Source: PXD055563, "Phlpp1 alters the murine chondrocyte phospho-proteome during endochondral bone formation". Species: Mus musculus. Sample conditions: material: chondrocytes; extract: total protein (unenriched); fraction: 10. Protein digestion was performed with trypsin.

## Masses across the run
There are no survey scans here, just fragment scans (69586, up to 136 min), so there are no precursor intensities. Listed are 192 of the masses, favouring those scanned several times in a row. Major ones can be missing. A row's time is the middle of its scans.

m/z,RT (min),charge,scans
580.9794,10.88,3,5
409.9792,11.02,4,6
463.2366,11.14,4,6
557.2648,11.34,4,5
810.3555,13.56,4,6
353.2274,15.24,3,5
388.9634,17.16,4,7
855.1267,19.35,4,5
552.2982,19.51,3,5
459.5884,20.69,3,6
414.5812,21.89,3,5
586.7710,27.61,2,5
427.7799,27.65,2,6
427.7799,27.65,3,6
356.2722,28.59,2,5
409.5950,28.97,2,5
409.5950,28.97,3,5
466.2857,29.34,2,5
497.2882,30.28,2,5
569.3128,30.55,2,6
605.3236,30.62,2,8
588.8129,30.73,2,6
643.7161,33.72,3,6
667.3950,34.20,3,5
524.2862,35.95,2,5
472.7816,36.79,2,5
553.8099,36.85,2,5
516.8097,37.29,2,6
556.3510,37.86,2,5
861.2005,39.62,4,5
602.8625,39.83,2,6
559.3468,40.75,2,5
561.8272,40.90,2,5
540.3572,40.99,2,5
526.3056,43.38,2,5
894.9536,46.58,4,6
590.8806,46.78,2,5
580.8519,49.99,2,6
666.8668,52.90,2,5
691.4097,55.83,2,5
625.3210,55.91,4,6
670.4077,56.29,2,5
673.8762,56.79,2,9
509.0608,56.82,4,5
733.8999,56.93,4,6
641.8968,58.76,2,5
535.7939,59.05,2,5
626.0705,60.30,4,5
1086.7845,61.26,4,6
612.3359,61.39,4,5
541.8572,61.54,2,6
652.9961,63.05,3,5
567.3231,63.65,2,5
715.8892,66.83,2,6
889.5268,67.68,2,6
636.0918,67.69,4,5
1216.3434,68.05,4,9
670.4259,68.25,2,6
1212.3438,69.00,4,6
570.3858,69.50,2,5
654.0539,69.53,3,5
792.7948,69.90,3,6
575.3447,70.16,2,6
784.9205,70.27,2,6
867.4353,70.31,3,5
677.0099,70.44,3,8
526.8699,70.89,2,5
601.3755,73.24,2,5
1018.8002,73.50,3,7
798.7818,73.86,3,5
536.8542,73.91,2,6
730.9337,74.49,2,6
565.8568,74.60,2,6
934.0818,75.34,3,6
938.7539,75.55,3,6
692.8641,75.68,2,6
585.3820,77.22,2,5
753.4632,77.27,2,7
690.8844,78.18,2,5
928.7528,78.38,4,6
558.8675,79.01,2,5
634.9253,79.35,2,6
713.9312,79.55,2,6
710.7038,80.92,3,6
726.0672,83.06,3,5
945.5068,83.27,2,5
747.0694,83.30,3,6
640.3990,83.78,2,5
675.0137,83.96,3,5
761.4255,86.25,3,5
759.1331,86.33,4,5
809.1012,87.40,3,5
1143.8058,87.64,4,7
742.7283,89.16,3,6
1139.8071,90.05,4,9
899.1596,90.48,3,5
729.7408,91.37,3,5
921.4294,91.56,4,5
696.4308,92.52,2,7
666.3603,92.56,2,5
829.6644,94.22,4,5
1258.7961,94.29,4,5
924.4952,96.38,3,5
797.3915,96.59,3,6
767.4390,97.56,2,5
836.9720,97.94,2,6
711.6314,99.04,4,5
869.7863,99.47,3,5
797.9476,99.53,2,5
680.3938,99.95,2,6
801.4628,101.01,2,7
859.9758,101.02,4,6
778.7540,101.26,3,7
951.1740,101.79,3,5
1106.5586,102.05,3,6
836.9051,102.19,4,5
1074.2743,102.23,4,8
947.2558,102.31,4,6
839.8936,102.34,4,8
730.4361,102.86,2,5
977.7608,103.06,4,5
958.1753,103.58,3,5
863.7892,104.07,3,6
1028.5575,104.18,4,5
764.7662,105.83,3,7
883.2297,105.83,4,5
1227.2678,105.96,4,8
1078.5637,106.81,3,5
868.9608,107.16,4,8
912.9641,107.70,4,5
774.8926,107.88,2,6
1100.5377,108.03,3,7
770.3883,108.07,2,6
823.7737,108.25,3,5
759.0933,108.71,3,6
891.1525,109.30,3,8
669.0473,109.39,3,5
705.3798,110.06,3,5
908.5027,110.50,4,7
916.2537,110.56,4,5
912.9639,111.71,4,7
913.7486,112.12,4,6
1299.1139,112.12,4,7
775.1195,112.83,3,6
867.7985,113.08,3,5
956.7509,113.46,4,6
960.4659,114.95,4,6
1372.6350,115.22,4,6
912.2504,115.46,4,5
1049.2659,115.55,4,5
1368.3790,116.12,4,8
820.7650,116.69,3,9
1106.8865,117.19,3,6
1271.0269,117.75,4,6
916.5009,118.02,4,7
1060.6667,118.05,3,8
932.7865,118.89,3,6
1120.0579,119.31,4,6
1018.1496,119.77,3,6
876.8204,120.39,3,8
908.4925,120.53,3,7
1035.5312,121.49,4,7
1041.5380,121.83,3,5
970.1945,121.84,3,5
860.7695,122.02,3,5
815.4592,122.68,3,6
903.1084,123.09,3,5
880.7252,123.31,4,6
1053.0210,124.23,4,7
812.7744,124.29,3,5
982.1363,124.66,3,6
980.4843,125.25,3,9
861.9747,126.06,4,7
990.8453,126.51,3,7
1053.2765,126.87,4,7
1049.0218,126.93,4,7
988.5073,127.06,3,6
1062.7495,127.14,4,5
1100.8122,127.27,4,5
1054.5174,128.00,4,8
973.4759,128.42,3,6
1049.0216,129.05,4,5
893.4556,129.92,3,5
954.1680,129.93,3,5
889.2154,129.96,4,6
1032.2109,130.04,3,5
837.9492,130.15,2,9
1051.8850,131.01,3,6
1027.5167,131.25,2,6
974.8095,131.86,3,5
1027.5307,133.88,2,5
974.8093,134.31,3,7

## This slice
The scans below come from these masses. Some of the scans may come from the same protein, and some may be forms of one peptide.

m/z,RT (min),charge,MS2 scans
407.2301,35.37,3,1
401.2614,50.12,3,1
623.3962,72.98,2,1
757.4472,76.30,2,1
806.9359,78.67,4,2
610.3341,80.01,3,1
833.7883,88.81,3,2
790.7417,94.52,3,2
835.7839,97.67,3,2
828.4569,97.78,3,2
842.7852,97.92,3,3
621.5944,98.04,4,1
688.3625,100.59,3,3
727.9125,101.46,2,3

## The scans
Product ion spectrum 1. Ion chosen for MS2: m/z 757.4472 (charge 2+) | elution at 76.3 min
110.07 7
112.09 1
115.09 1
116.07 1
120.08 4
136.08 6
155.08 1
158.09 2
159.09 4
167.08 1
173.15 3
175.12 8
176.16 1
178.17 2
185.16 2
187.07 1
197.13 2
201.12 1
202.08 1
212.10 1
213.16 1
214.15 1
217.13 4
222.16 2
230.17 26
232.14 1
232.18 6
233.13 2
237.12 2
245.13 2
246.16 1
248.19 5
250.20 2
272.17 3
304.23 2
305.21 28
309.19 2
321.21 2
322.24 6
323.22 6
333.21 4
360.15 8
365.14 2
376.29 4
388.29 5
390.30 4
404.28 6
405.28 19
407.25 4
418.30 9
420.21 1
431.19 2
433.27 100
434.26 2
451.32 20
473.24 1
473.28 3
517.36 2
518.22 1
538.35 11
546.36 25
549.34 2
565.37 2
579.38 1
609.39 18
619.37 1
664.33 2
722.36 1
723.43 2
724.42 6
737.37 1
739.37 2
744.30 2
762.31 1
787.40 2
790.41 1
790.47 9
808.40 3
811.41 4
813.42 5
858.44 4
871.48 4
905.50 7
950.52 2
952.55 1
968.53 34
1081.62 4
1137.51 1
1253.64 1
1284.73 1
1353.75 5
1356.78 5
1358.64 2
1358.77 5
Best hit: (tmtpro)-QIPFDASK(tmtpro)
Estimated confidence: high
Close rivals: -
Fragment matches: immonium F = 120.08 | int DA = 187.07 | int PF-CO = 217.13 | int PF = 245.13 | whole tag = 305.21 | int PFD = 360.15 | a1 = 405.28 | int PFDA = 431.19 | b1 = 433.27 | y1 = 451.32 | int IPFD = 473.24 | int PFDAS = 518.22 | y2 = 538.35 | b2 = 546.36 | y3 = 609.39 | y4 = 724.42 | b4 = 790.47 | y5 = 871.48 | b5 = 905.50 | y6-H2O = 950.52 | y6 = 968.53 | y7 = 1081.62

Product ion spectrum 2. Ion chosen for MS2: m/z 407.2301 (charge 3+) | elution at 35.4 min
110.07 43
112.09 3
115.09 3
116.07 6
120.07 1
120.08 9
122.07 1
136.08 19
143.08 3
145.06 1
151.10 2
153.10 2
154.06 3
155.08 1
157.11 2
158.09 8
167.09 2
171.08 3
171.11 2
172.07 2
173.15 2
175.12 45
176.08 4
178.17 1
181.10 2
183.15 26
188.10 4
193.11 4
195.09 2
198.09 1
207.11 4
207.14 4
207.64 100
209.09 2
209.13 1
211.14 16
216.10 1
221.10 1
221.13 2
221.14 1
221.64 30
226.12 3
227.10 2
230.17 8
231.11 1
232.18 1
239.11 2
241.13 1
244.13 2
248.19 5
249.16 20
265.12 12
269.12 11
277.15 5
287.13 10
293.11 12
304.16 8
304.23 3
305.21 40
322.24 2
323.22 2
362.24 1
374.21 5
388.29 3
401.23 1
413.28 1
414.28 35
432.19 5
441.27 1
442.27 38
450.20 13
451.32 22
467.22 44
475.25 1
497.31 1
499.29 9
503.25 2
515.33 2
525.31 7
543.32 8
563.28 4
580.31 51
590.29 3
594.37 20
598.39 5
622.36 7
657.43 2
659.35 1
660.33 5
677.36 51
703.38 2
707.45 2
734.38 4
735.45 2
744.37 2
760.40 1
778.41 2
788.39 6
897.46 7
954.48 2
Best hit: (tmtpro)-HTPLYER
Estimated confidence: high
Close rivals: -
Fragment matches: immonium H = 110.07 | immonium R-NH3 = 112.09 | immonium Y = 136.08 | y1-H2O = 157.11 | y1-NH3 = 158.09 | y1 = 175.12 | int PL-CO = 183.15 | int PL = 211.14 | b1++ = 221.64 | int LY-CO = 249.16 | int YE-CO = 265.12 | int LY = 277.15 | y2-NH3 = 287.13 | int YE = 293.11 | y2 = 304.16 | whole tag = 305.21 | int PLY = 374.21 | parent-H2O+++ = 401.23 | a1 = 414.28 | b1 = 442.27 | y3-NH3 = 450.20 | y3 = 467.22 | int TPLY = 475.25 | int PLYE = 503.25 | a2 = 515.33 | b2-H2O = 525.31 | b2 = 543.32 | y4-NH3 = 563.28 | y4 = 580.31 | b3-H2O = 622.36 | y5-H2O = 659.35 | y5-NH3 = 660.33 | y5 = 677.36 | b4-H2O = 735.45 | y6-H2O = 760.40 | y6 = 778.41

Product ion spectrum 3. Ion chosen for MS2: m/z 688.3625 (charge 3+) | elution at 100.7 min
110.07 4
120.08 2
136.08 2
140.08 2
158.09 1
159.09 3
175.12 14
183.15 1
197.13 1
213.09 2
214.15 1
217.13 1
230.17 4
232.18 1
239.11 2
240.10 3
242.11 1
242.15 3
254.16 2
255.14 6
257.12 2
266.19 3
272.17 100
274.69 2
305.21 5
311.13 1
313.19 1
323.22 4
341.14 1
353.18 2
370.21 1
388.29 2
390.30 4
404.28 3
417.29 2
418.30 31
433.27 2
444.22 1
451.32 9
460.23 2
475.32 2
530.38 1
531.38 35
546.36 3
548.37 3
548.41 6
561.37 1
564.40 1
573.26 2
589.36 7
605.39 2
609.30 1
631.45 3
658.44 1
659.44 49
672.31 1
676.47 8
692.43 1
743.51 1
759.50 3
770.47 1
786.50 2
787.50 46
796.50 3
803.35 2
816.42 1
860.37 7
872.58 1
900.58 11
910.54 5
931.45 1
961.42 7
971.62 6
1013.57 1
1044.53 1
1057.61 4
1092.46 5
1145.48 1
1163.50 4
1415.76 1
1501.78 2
Best hit: (tmtpro)-LLQQLAMTGTEEGDPR
Estimated confidence: high
Close rivals: -
Fragment matches: y1-NH3 = 158.09 | y1 = 175.12 | int DP = 213.09 | int LQ-CO = 214.15 | int LQ = 242.15 | y2-H2O = 254.16 | y2-NH3 = 255.14 | int QQ = 257.12 | y2 = 272.17 | whole tag = 305.21 | int QLA = 313.19 | int LQQ = 370.21 | a1 = 390.30 | b1 = 418.30 | y4 = 444.22 | b2 = 531.38 | y5 = 573.26 | a3 = 631.45 | b3 = 659.44 | a4 = 759.50 | b4-NH3 = 770.47 | b4 = 787.50 | y7 = 803.35 | y8 = 860.37 | a5 = 872.58 | b5 = 900.58 | y9 = 961.42 | b6 = 971.62 | y10 = 1092.46 | y11-H2O = 1145.48 | y11 = 1163.50

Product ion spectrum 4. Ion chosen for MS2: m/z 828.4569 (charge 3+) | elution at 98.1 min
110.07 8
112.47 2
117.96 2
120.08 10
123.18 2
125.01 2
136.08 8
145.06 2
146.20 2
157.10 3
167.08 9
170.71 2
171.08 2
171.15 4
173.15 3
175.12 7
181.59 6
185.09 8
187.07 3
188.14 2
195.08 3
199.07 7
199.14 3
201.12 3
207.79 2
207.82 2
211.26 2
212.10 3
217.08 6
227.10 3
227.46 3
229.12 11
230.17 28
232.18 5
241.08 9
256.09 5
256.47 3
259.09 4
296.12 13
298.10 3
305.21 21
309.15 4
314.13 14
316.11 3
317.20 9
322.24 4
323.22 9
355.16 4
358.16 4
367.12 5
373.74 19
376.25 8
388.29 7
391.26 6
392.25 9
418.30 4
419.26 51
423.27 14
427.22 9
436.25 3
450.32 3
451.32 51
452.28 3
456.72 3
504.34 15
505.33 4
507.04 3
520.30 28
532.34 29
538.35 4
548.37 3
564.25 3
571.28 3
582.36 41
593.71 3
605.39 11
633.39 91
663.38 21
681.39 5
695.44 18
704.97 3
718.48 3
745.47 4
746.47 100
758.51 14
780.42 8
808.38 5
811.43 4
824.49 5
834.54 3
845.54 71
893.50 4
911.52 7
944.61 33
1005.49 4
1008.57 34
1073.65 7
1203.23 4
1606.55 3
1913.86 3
Best hit: (tmtpro)-SQLIVVEEGSEPSELMK(tmtpro)
Estimated confidence: high
Close rivals: -
Fragment matches: int GS = 145.06 | int PS-CO = 157.10 | int PS-H2O = 167.08 | int VV-CO = 171.15 | int PS = 185.09 | int EG = 187.07 | int SE-H2O = 199.07 | int VV = 199.14 | int VE-CO = 201.12 | int SE = 217.08 | int EP = 227.10 | int VE = 229.12 | int EE-H2O = 241.08 | int EE = 259.09 | int SEP-H2O = 296.12 | int EEG-H2O = 298.10 | whole tag = 305.21 | int SEP = 314.13 | int EEG = 316.11 | int VEE = 358.16 | b1 = 392.25 | int PSEL = 427.22 | y1 = 451.32 | b2 = 520.30 | y2 = 582.36 | a3 = 605.39 | b3 = 633.39 | y3 = 695.44 | a4 = 718.48 | b4 = 746.47 | y4 = 824.49 | b5 = 845.54 | y5-H2O = 893.50 | y5 = 911.52 | b6 = 944.61 | y6 = 1008.57 | b7 = 1073.65

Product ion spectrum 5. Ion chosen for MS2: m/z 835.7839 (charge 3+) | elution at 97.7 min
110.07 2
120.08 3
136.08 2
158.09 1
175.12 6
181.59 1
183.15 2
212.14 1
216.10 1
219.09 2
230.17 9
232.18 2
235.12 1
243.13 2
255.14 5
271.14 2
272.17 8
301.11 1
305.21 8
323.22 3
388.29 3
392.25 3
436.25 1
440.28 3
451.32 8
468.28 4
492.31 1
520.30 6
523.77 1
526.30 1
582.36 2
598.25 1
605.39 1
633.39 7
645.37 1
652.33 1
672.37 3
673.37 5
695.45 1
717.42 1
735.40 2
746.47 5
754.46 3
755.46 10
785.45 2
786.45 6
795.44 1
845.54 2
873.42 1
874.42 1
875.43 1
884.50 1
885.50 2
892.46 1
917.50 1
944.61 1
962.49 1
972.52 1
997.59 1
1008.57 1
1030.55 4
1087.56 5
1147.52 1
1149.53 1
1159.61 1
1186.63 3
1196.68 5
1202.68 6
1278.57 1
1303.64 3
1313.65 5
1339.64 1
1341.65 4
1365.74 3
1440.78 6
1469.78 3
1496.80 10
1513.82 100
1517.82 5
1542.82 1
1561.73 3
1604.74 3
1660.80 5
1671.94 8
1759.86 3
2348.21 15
Relative to scan 4, the neutral mass is about 21.98 Da heavier. The peaks in common include scan 4's b3, b4, b5, b6, y1, y2, y3 and y6.
Best hit: (tmtpro)-SQLIVVEEGSEPSELMK(tmtpro) plus a sodium ion in place of a proton (+21.982 Da), site not determined
Estimated confidence: fairly high
Close rivals: -
Fragment matches: whole tag = 305.21 | b1 = 392.25 | y1 = 451.32 | a2 = 492.31 | b2 = 520.30 | y2 = 582.36 | a3 = 605.39 | b3 = 633.39 | y9++ = 652.33 | y3 = 695.45 | b4 = 746.47 | b5 = 845.54 | b6 = 944.61 | y6 = 1008.57 | y9 = 1303.64 | y11 = 1561.73 | y12 = 1660.80 | y13 = 1759.86

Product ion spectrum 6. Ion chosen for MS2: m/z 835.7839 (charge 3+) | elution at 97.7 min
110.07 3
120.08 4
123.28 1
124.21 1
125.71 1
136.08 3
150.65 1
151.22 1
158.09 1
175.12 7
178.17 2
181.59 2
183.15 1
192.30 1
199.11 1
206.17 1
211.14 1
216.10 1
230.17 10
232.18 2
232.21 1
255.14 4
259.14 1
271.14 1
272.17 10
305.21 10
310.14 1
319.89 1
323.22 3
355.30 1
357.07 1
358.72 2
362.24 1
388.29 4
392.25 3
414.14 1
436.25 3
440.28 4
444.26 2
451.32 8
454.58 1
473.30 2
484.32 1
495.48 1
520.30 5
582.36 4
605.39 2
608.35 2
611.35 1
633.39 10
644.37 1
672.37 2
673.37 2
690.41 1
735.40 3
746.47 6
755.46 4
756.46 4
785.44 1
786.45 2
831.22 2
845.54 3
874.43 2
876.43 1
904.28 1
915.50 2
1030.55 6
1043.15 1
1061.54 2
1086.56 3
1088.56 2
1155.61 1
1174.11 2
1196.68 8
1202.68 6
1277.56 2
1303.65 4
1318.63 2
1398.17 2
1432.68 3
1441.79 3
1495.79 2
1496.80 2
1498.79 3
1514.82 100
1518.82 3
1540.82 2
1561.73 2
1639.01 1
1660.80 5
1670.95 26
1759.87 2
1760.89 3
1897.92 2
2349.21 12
The same precursor as scan 5 and at about the same time. A modification may sit on another residue here, which would move the fragments between the two sites. Shared peaks include that scan's b4, b5, y1, y2, y9, y11, y12 and y13.
Best hit: (tmtpro)-SQLIVVEEGSEPSELMK(tmtpro) + a sodium ion in place of a proton (+21.982 Da) (site open)
Estimated confidence: fairly high
Close rivals: -
Fragment matches: whole tag = 305.21 | b1 = 392.25 | y1 = 451.32 | b2 = 520.30 | y2 = 582.36 | a3 = 605.39 | b3 = 633.39 | b4 = 746.47 | b5 = 845.54 | y5-H2O = 915.50 | y6 = 1030.55 | y9 = 1303.65 | y10 = 1432.68 | y11 = 1561.73 | y12 = 1660.80 | y13 = 1759.87 | y13 M+1 = 1760.89

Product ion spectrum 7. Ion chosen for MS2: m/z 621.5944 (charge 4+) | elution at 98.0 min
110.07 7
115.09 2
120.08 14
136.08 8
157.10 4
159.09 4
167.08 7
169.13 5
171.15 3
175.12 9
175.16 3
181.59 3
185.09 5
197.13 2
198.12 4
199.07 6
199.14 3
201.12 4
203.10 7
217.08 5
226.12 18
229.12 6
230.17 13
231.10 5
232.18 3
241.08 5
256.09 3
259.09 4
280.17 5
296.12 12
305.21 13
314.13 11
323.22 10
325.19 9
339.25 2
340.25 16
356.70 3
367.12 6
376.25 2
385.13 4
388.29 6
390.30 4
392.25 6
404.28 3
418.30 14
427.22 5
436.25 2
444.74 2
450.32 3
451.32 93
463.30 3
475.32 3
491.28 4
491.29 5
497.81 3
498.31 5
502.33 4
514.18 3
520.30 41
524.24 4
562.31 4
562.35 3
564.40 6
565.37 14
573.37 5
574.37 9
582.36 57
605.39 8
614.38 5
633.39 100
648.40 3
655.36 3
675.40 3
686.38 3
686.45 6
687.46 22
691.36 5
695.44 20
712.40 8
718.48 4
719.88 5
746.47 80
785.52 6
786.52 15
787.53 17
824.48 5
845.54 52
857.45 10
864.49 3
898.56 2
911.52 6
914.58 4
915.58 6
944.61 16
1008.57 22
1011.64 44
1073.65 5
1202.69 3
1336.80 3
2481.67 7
The same neutral mass as scan 4, in a different charge state and at about the same time. Recurring here: scan 4's b6, b7, y1, y2, y3, y4, y5 and y6.
Best hit: (tmtpro)-SQLIVVEEGSEPSELMK(tmtpro)
Estimated confidence: high
Close rivals: -
Fragment matches: int PS-CO = 157.10 | int PS-H2O = 167.08 | int VV-CO = 171.15 | int PS = 185.09 | int SE-H2O = 199.07 | int VV = 199.14 | int VE-CO = 201.12 | int SE = 217.08 | int VE = 229.12 | int EE-CO = 231.10 | int EE-H2O = 241.08 | int EE = 259.09 | int SEP-H2O = 296.12 | whole tag = 305.21 | int SEP = 314.13 | b1 = 392.25 | int PSEL = 427.22 | y1 = 451.32 | b2 = 520.30 | y2 = 582.36 | a3 = 605.39 | b3 = 633.39 | y3 = 695.44 | a4 = 718.48 | b4 = 746.47 | y4 = 824.48 | b5 = 845.54 | y5 = 911.52 | b6 = 944.61 | y6 = 1008.57 | b7 = 1073.65 | b8 = 1202.69

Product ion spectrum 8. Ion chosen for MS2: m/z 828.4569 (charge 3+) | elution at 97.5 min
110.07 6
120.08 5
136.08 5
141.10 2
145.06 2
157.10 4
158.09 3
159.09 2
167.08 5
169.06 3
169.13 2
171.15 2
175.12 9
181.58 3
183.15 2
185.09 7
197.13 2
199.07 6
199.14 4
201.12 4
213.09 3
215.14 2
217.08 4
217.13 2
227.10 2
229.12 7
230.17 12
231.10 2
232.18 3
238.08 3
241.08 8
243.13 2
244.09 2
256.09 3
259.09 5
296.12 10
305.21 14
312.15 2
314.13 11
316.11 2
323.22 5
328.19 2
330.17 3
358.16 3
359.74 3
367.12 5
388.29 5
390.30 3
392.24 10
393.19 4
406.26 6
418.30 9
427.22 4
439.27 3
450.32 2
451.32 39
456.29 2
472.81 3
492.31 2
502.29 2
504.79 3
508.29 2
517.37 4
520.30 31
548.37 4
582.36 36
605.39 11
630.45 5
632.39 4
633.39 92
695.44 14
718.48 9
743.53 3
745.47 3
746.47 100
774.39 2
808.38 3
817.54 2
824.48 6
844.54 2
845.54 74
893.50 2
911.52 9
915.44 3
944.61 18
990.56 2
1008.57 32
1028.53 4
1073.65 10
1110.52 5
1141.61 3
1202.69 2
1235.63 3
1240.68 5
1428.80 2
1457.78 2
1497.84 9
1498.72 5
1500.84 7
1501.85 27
Same precursor as scan 4. Recurring here: scan 4's b6, b7, y1, y2, y3, y4, y5 and y6.
Best hit: (tmtpro)-SQLIVVEEGSEPSELMK(tmtpro)
Estimated confidence: high
Close rivals: -
Fragment matches: int GS = 145.06 | int PS-CO = 157.10 | int PS-H2O = 167.08 | int VV-CO = 171.15 | int PS = 185.09 | int SE-H2O = 199.07 | int VV = 199.14 | int VE-CO = 201.12 | int EL-CO = 215.14 | int SE = 217.08 | int EP = 227.10 | int VE = 229.12 | int EE-CO = 231.10 | int EE-H2O = 241.08 | int EL = 243.13 | int EE = 259.09 | int SEP-H2O = 296.12 | whole tag = 305.21 | int SEL-H2O = 312.15 | int SEP = 314.13 | int EEG = 316.11 | int VVE = 328.19 | int SEL = 330.17 | int VEE = 358.16 | b1 = 392.24 | int PSEL = 427.22 | y1 = 451.32 | a2 = 492.31 | b2-H2O = 502.29 | y6++ = 504.79 | b2 = 520.30 | y2 = 582.36 | a3 = 605.39 | b3 = 633.39 | y3 = 695.44 | a4 = 718.48 | b4 = 746.47 | a5 = 817.54 | y4 = 824.48 | b5 = 845.54 | y5-H2O = 893.50 | y5 = 911.52 | b6 = 944.61 | y6-H2O = 990.56 | y6 = 1008.57 | b7 = 1073.65 | b8 = 1202.69 | b11-H2O = 1457.78

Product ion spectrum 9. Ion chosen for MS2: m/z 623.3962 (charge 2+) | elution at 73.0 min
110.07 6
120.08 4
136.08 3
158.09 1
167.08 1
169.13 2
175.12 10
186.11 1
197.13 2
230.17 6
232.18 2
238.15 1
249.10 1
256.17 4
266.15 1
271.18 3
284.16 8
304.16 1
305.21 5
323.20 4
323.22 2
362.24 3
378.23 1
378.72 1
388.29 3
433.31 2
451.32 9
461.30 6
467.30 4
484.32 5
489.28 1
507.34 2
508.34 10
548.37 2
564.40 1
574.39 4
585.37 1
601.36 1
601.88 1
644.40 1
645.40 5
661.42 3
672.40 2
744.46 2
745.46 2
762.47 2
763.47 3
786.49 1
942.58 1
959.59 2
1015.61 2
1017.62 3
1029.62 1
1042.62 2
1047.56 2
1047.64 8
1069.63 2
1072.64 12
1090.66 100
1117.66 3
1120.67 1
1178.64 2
Best hit: (tmtpro)-GVISTPVIR
Estimated confidence: high
Close rivals: -
Fragment matches: y1-NH3 = 158.09 | y1 = 175.12 | y2-NH3 = 271.18 | whole tag = 305.21 | b1 = 362.24 | a2 = 433.31 | b2 = 461.30 | y4-NH3 = 467.30 | y4 = 484.32 | b3 = 574.39 | y5 = 585.37 | b4 = 661.42 | y6 = 672.40 | b5-H2O = 744.46 | b5 = 762.47

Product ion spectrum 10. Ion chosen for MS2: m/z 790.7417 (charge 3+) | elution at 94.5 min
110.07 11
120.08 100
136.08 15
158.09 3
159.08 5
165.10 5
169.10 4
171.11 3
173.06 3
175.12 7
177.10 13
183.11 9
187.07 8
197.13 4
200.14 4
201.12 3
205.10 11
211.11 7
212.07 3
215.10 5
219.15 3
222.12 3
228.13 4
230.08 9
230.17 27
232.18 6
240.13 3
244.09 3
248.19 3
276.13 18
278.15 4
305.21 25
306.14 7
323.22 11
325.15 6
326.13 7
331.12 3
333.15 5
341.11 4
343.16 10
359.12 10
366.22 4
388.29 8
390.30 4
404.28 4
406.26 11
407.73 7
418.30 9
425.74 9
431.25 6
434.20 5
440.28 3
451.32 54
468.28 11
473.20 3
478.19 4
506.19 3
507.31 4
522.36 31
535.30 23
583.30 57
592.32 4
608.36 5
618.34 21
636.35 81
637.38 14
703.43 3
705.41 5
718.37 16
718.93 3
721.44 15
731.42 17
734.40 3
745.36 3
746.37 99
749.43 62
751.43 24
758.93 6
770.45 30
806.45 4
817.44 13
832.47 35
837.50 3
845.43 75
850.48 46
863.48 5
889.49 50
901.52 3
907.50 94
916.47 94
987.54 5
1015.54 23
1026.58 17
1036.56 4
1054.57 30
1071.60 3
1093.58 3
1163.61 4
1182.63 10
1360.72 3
Best hit: not identified

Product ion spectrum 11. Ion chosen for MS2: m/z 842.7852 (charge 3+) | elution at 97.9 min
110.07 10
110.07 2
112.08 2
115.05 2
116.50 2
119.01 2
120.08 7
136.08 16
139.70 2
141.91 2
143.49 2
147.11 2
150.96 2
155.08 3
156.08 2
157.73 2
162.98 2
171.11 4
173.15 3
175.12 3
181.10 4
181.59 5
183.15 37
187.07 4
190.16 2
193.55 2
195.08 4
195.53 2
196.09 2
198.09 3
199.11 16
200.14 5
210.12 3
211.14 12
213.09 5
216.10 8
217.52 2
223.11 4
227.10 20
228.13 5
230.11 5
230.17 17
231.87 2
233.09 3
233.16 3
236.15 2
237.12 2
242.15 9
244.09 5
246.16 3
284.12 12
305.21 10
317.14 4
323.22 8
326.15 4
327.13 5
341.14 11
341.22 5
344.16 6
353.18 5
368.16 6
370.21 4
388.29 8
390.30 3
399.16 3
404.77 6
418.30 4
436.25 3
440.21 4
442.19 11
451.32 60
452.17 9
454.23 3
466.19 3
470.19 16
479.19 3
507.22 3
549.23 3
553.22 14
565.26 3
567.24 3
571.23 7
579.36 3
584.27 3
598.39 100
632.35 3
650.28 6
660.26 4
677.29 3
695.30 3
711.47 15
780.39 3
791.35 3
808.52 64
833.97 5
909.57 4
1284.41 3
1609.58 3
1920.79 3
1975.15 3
Best hit: YSTNTQIQVLPEGGETPIFK(tmtpro)
Estimated confidence: fairly high
Close rivals: -
Fragment matches: int GG = 115.05 | immonium F = 120.08 | immonium Y = 136.08 | int TP-CO = 171.11 | int TP-H2O = 181.10 | int LP-CO = 183.15 | int EG = 187.07 | int TN-H2O = 198.09 | int TP = 199.11 | int QV-CO = 200.14 | int LP = 211.14 | int TN = 216.10 | a2 = 223.11 | int PE = 227.10 | int QV = 228.13 | int TQ = 230.11 | b2-H2O = 233.09 | int QI = 242.15 | int EGG = 244.09 | int PEG = 284.12 | whole tag = 305.21 | int TNT = 317.14 | int NTQ-H2O = 326.15 | int PEGG = 341.14 | int IQV = 341.22 | int NTQ = 344.16 | int QIQ = 370.21 | y4++ = 404.77 | y1 = 451.32 | b4 = 466.19 | int PEGGE = 470.19 | b5-H2O = 549.23 | b5 = 567.24 | int PEGGET = 571.23 | y2 = 598.39 | y9-H2O++ = 632.35 | b6-H2O = 677.29 | b6 = 695.30 | y3 = 711.47 | b7-NH3 = 791.35 | y4 = 808.52 | y5 = 909.57

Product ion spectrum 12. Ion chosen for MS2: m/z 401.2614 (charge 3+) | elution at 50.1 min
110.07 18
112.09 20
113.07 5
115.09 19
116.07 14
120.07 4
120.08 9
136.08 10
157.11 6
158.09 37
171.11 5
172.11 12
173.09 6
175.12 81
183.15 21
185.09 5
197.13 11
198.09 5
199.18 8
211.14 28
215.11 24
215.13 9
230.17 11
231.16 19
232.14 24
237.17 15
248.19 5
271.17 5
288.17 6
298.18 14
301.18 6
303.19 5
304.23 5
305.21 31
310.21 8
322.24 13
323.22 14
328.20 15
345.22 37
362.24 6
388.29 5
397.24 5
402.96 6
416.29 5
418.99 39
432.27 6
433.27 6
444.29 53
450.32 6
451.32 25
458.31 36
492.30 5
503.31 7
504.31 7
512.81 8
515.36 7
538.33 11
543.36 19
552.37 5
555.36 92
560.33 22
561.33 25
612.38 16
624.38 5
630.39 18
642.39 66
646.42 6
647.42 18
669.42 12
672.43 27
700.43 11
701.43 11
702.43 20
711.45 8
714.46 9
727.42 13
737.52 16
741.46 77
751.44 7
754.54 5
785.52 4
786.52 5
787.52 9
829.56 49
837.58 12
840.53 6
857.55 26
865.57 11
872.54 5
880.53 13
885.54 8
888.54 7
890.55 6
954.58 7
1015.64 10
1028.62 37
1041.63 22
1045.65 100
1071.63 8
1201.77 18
Best hit: (tmtpro)-RVSPLIGR
Estimated confidence: high
Close rivals: -
Fragment matches: immonium R-NH3 = 112.09 | y1-H2O = 157.11 | y1-NH3 = 158.09 | y1 = 175.12 | y2-NH3 = 215.11 | b1++ = 231.16 | y2 = 232.14 | int SPL = 298.18 | whole tag = 305.21 | y3-NH3 = 328.20 | y3 = 345.22 | int VSPL = 397.24 | y4 = 458.31 | y5-NH3 = 538.33 | b2-NH3 = 543.36 | y5 = 555.36 | y6-H2O = 624.38 | b3-NH3 = 630.39 | y6 = 642.39 | b3 = 647.42 | y7 = 741.46 | a5 = 829.56 | b5-NH3 = 840.53 | b5 = 857.55 | parent = 1201.77

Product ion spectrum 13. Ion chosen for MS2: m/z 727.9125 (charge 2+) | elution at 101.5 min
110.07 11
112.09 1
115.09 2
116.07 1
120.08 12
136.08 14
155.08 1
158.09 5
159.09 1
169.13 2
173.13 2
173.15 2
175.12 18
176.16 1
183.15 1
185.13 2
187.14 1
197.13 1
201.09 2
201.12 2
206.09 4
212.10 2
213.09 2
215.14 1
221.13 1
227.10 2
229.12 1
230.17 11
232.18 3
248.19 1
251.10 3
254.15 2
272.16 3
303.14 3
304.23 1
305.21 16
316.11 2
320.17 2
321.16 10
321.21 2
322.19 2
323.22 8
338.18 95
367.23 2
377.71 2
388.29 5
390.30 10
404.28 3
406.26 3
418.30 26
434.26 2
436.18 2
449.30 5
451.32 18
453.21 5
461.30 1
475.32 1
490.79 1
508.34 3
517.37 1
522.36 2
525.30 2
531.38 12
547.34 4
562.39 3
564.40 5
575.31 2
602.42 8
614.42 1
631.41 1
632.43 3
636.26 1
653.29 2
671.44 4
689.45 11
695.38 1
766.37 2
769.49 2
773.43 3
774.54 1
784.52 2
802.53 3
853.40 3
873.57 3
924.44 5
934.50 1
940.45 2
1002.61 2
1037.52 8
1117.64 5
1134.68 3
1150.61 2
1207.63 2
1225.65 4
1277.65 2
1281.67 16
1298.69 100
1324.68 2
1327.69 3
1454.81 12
Best hit: (tmtpro)-LLASIAEDYR
Estimated confidence: high
Close rivals: -
Fragment matches: immonium R-NH3 = 112.09 | immonium Y = 136.08 | y1-NH3 = 158.09 | int SI-CO = 173.13 | y1 = 175.12 | int LA = 185.13 | int AE = 201.09 | int SI = 201.12 | int LAS-H2O = 254.15 | int LAS = 272.16 | whole tag = 305.21 | int AED = 316.11 | y2-H2O = 320.17 | y2-NH3 = 321.16 | y2 = 338.18 | a1 = 390.30 | b1 = 418.30 | y3-NH3 = 436.18 | y3 = 453.21 | b2 = 531.38 | b3 = 602.42 | y5-NH3 = 636.26 | y5 = 653.29 | b4-H2O = 671.44 | b4 = 689.45 | y6 = 766.37 | a5 = 774.54 | b5-H2O = 784.52 | b5 = 802.53 | y7 = 853.40 | b6 = 873.57 | y8 = 924.44 | b7 = 1002.61 | y9 = 1037.52 | b8 = 1117.64 | parent = 1454.81

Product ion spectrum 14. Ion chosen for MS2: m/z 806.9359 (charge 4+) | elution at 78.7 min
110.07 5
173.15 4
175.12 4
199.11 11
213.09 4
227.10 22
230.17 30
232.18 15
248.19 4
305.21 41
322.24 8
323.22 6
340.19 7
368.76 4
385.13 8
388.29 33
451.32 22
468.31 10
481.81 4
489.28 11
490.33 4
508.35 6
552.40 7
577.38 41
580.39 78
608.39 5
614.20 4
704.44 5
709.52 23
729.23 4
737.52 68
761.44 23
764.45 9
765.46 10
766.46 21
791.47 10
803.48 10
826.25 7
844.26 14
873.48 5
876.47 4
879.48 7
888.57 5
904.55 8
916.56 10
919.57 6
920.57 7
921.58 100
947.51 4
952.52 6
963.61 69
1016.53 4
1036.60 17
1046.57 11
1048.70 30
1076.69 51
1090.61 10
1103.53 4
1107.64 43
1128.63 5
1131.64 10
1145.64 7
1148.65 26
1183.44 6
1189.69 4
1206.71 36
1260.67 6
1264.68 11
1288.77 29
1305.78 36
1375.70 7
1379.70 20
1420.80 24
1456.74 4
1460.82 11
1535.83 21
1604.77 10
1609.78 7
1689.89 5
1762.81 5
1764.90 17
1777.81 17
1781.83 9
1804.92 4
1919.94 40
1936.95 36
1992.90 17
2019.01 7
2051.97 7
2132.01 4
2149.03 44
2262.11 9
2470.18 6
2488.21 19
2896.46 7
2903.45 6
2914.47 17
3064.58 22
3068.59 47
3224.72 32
Best hit: (tmtpro)-K(tmtpro)PELPDGDNDDDVVADISNRK(tmtpro)
Estimated confidence: high
Close rivals: -
Fragment matches: int PE-CO = 199.11 | int PD = 213.09 | int PE = 227.10 | whole tag = 305.21 | int PEL = 340.19 | int PDGD = 385.13 | y1 = 451.32 | int PDGDND = 614.20 | y3-NH3 = 704.44 | a1 = 709.52 | b1 = 737.52 | y4-NH3 = 791.47 | y5-NH3 = 904.55 | y5 = 921.58 | b3 = 963.61 | y6 = 1036.60 | a4 = 1048.70 | b4 = 1076.69 | y7-NH3 = 1090.61 | y7 = 1107.64 | y8-NH3 = 1189.69 | y8 = 1206.71 | b6 = 1288.77 | y9 = 1305.78 | y10 = 1420.80 | b8 = 1460.82 | y11 = 1535.83 | b10 = 1689.89 | y13 = 1764.90 | b11 = 1804.92 | b12 = 1919.94 | y15 = 1936.95 | b13 = 2019.01 | y16 = 2051.97 | y17-NH3 = 2132.01 | y17 = 2149.03 | y18 = 2262.11 | y20-H2O = 2470.18 | y20 = 2488.21 | parent = 3224.72

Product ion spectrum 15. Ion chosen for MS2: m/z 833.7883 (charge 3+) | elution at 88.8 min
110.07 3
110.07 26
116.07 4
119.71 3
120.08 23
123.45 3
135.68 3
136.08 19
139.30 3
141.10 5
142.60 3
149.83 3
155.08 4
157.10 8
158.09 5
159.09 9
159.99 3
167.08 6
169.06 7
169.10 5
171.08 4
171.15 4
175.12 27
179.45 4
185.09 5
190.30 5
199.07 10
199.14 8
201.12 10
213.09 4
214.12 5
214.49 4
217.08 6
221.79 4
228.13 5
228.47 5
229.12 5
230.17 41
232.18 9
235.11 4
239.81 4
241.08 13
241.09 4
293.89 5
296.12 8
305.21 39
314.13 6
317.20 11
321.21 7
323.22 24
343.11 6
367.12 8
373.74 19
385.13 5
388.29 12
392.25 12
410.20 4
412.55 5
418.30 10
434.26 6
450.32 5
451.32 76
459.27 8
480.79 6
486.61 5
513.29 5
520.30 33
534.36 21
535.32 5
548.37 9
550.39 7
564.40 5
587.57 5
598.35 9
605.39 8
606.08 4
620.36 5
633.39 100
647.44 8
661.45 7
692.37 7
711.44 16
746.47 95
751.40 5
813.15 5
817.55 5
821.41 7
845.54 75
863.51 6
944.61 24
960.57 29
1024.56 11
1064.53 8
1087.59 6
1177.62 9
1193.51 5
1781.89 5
Relative to scan 4, the neutral mass is about 15.99 Da heavier. Shared peaks include scan 4's b1, b2, b3, b4, b5, b6 and y1. Shifted by that mass: that scan's y2 to 598.35, y3 to 711.44, y6 to 1024.56.
Best hit: (tmtpro)-SQLIVVEEGSEPSELM(ox)K(tmtpro)
Estimated confidence: high
Close rivals: -
Fragment matches: int SEP-H2O = 296.12 | whole tag = 305.21 | int SEP = 314.13 | b1 = 392.25 | y1 = 451.32 | b2 = 520.30 | y2-CH4SO = 534.36 | y2 = 598.35 | a3 = 605.39 | b3 = 633.39 | y3-CH4SO = 647.44 | y3 = 711.44 | b4 = 746.47 | a5 = 817.55 | b5 = 845.54 | y5-CH4SO = 863.51 | b6 = 944.61 | y6-CH4SO = 960.57 | y6 = 1024.56

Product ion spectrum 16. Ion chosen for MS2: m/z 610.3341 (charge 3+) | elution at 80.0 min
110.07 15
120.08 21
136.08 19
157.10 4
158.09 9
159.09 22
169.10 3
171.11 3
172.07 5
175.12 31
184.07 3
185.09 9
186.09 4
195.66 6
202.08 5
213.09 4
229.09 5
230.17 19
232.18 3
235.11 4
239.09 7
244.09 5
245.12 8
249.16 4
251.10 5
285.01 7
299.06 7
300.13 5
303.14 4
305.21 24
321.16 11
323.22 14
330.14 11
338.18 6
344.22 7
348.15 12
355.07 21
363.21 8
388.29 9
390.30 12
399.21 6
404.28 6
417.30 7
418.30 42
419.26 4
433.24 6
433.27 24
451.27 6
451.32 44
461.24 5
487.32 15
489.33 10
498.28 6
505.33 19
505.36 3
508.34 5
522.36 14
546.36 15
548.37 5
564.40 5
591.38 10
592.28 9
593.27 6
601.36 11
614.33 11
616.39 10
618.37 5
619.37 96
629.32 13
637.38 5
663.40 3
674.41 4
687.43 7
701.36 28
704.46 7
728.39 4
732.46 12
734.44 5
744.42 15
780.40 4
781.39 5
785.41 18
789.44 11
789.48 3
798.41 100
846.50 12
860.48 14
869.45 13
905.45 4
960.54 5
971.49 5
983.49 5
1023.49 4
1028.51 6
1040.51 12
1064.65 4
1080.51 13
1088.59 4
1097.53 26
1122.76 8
Best hit: (tmtpro)-ISNIGGNAPSYIYR
Estimated confidence: high
Close rivals: -
Fragment matches: immonium Y = 136.08 | int PS-CO = 157.10 | y1-NH3 = 158.09 | int AP = 169.10 | int IG = 171.11 | int GN = 172.07 | y1 = 175.12 | int SN-H2O = 184.07 | int PS = 185.09 | int NA = 186.09 | int SN = 202.08 | int GGN = 229.09 | int GGNA = 300.13 | whole tag = 305.21 | y2-NH3 = 321.16 | int PSY-H2O = 330.14 | y2 = 338.18 | int PSY = 348.15 | a1 = 390.30 | b1 = 418.30 | y3 = 451.27 | int PSYI = 461.24 | b2-H2O = 487.32 | b2 = 505.33 | a3 = 591.38 | b3-H2O = 601.36 | y4 = 614.33 | b3 = 619.37 | y5 = 701.36 | a4 = 704.46 | b4 = 732.46 | y6-H2O = 780.40 | y6-NH3 = 781.39 | b5 = 789.48 | y6 = 798.41 | b6 = 846.50 | y7 = 869.45 | b7 = 960.54 | y8 = 983.49 | y9-NH3 = 1023.49 | y9 = 1040.51 | y10-NH3 = 1080.51 | y10 = 1097.53

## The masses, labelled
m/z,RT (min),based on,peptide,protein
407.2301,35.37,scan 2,(tmtpro)-HTPLYER,FAM120A
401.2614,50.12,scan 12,(tmtpro)-RVSPLIGR,Sfxn1
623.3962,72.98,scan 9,(tmtpro)-GVISTPVIR,FAM120A
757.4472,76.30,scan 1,(tmtpro)-QIPFDASK(tmtpro),Scin
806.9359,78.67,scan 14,(tmtpro)-K(tmtpro)PELPDGDNDDDVVADISNRK(tmtpro),Scin
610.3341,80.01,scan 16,(tmtpro)-ISNIGGNAPSYIYR,Eif2b2
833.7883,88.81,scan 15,(tmtpro)-SQLIVVEEGSEPSELM(ox)K(tmtpro),Scin
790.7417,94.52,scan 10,no label,-
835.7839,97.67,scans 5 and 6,(tmtpro)-SQLIVVEEGSEPSELMK(tmtpro) + a sodium ion in place of a proton (+21.982 Da) (site open),Scin
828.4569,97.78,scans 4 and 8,(tmtpro)-SQLIVVEEGSEPSELMK(tmtpro),Scin
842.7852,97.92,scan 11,YSTNTQIQVLPEGGETPIFK(tmtpro),Scin
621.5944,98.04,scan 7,(tmtpro)-SQLIVVEEGSEPSELMK(tmtpro),Scin
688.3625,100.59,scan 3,(tmtpro)-LLQQLAMTGTEEGDPR,Gapvd1
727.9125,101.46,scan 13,(tmtpro)-LLASIAEDYR,Gapvd1

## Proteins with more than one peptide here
- Scans 1, 4, 5, 6, 7, 8, 11, 14 and 15: 4 peptides of Scinderin (Scin, Q60604). These scans cover residues 206-222, 227-247, 322-341 and 370-377 of its 715 residues.
- Scans 2 and 9: 2 peptides of Constitutive coactivator of PPAR-gamma-like protein 1 (FAM120A, Q6A0A9). These scans cover residues 425-431 and 985-993 of its 1112 residues.
- Scans 3 and 13: 2 peptides of GTPase-activating protein and VPS9 domain-containing protein 1 (Gapvd1, Q6PAR5). These scans cover residues 347-362 and 1179-1188 of its 1458 residues.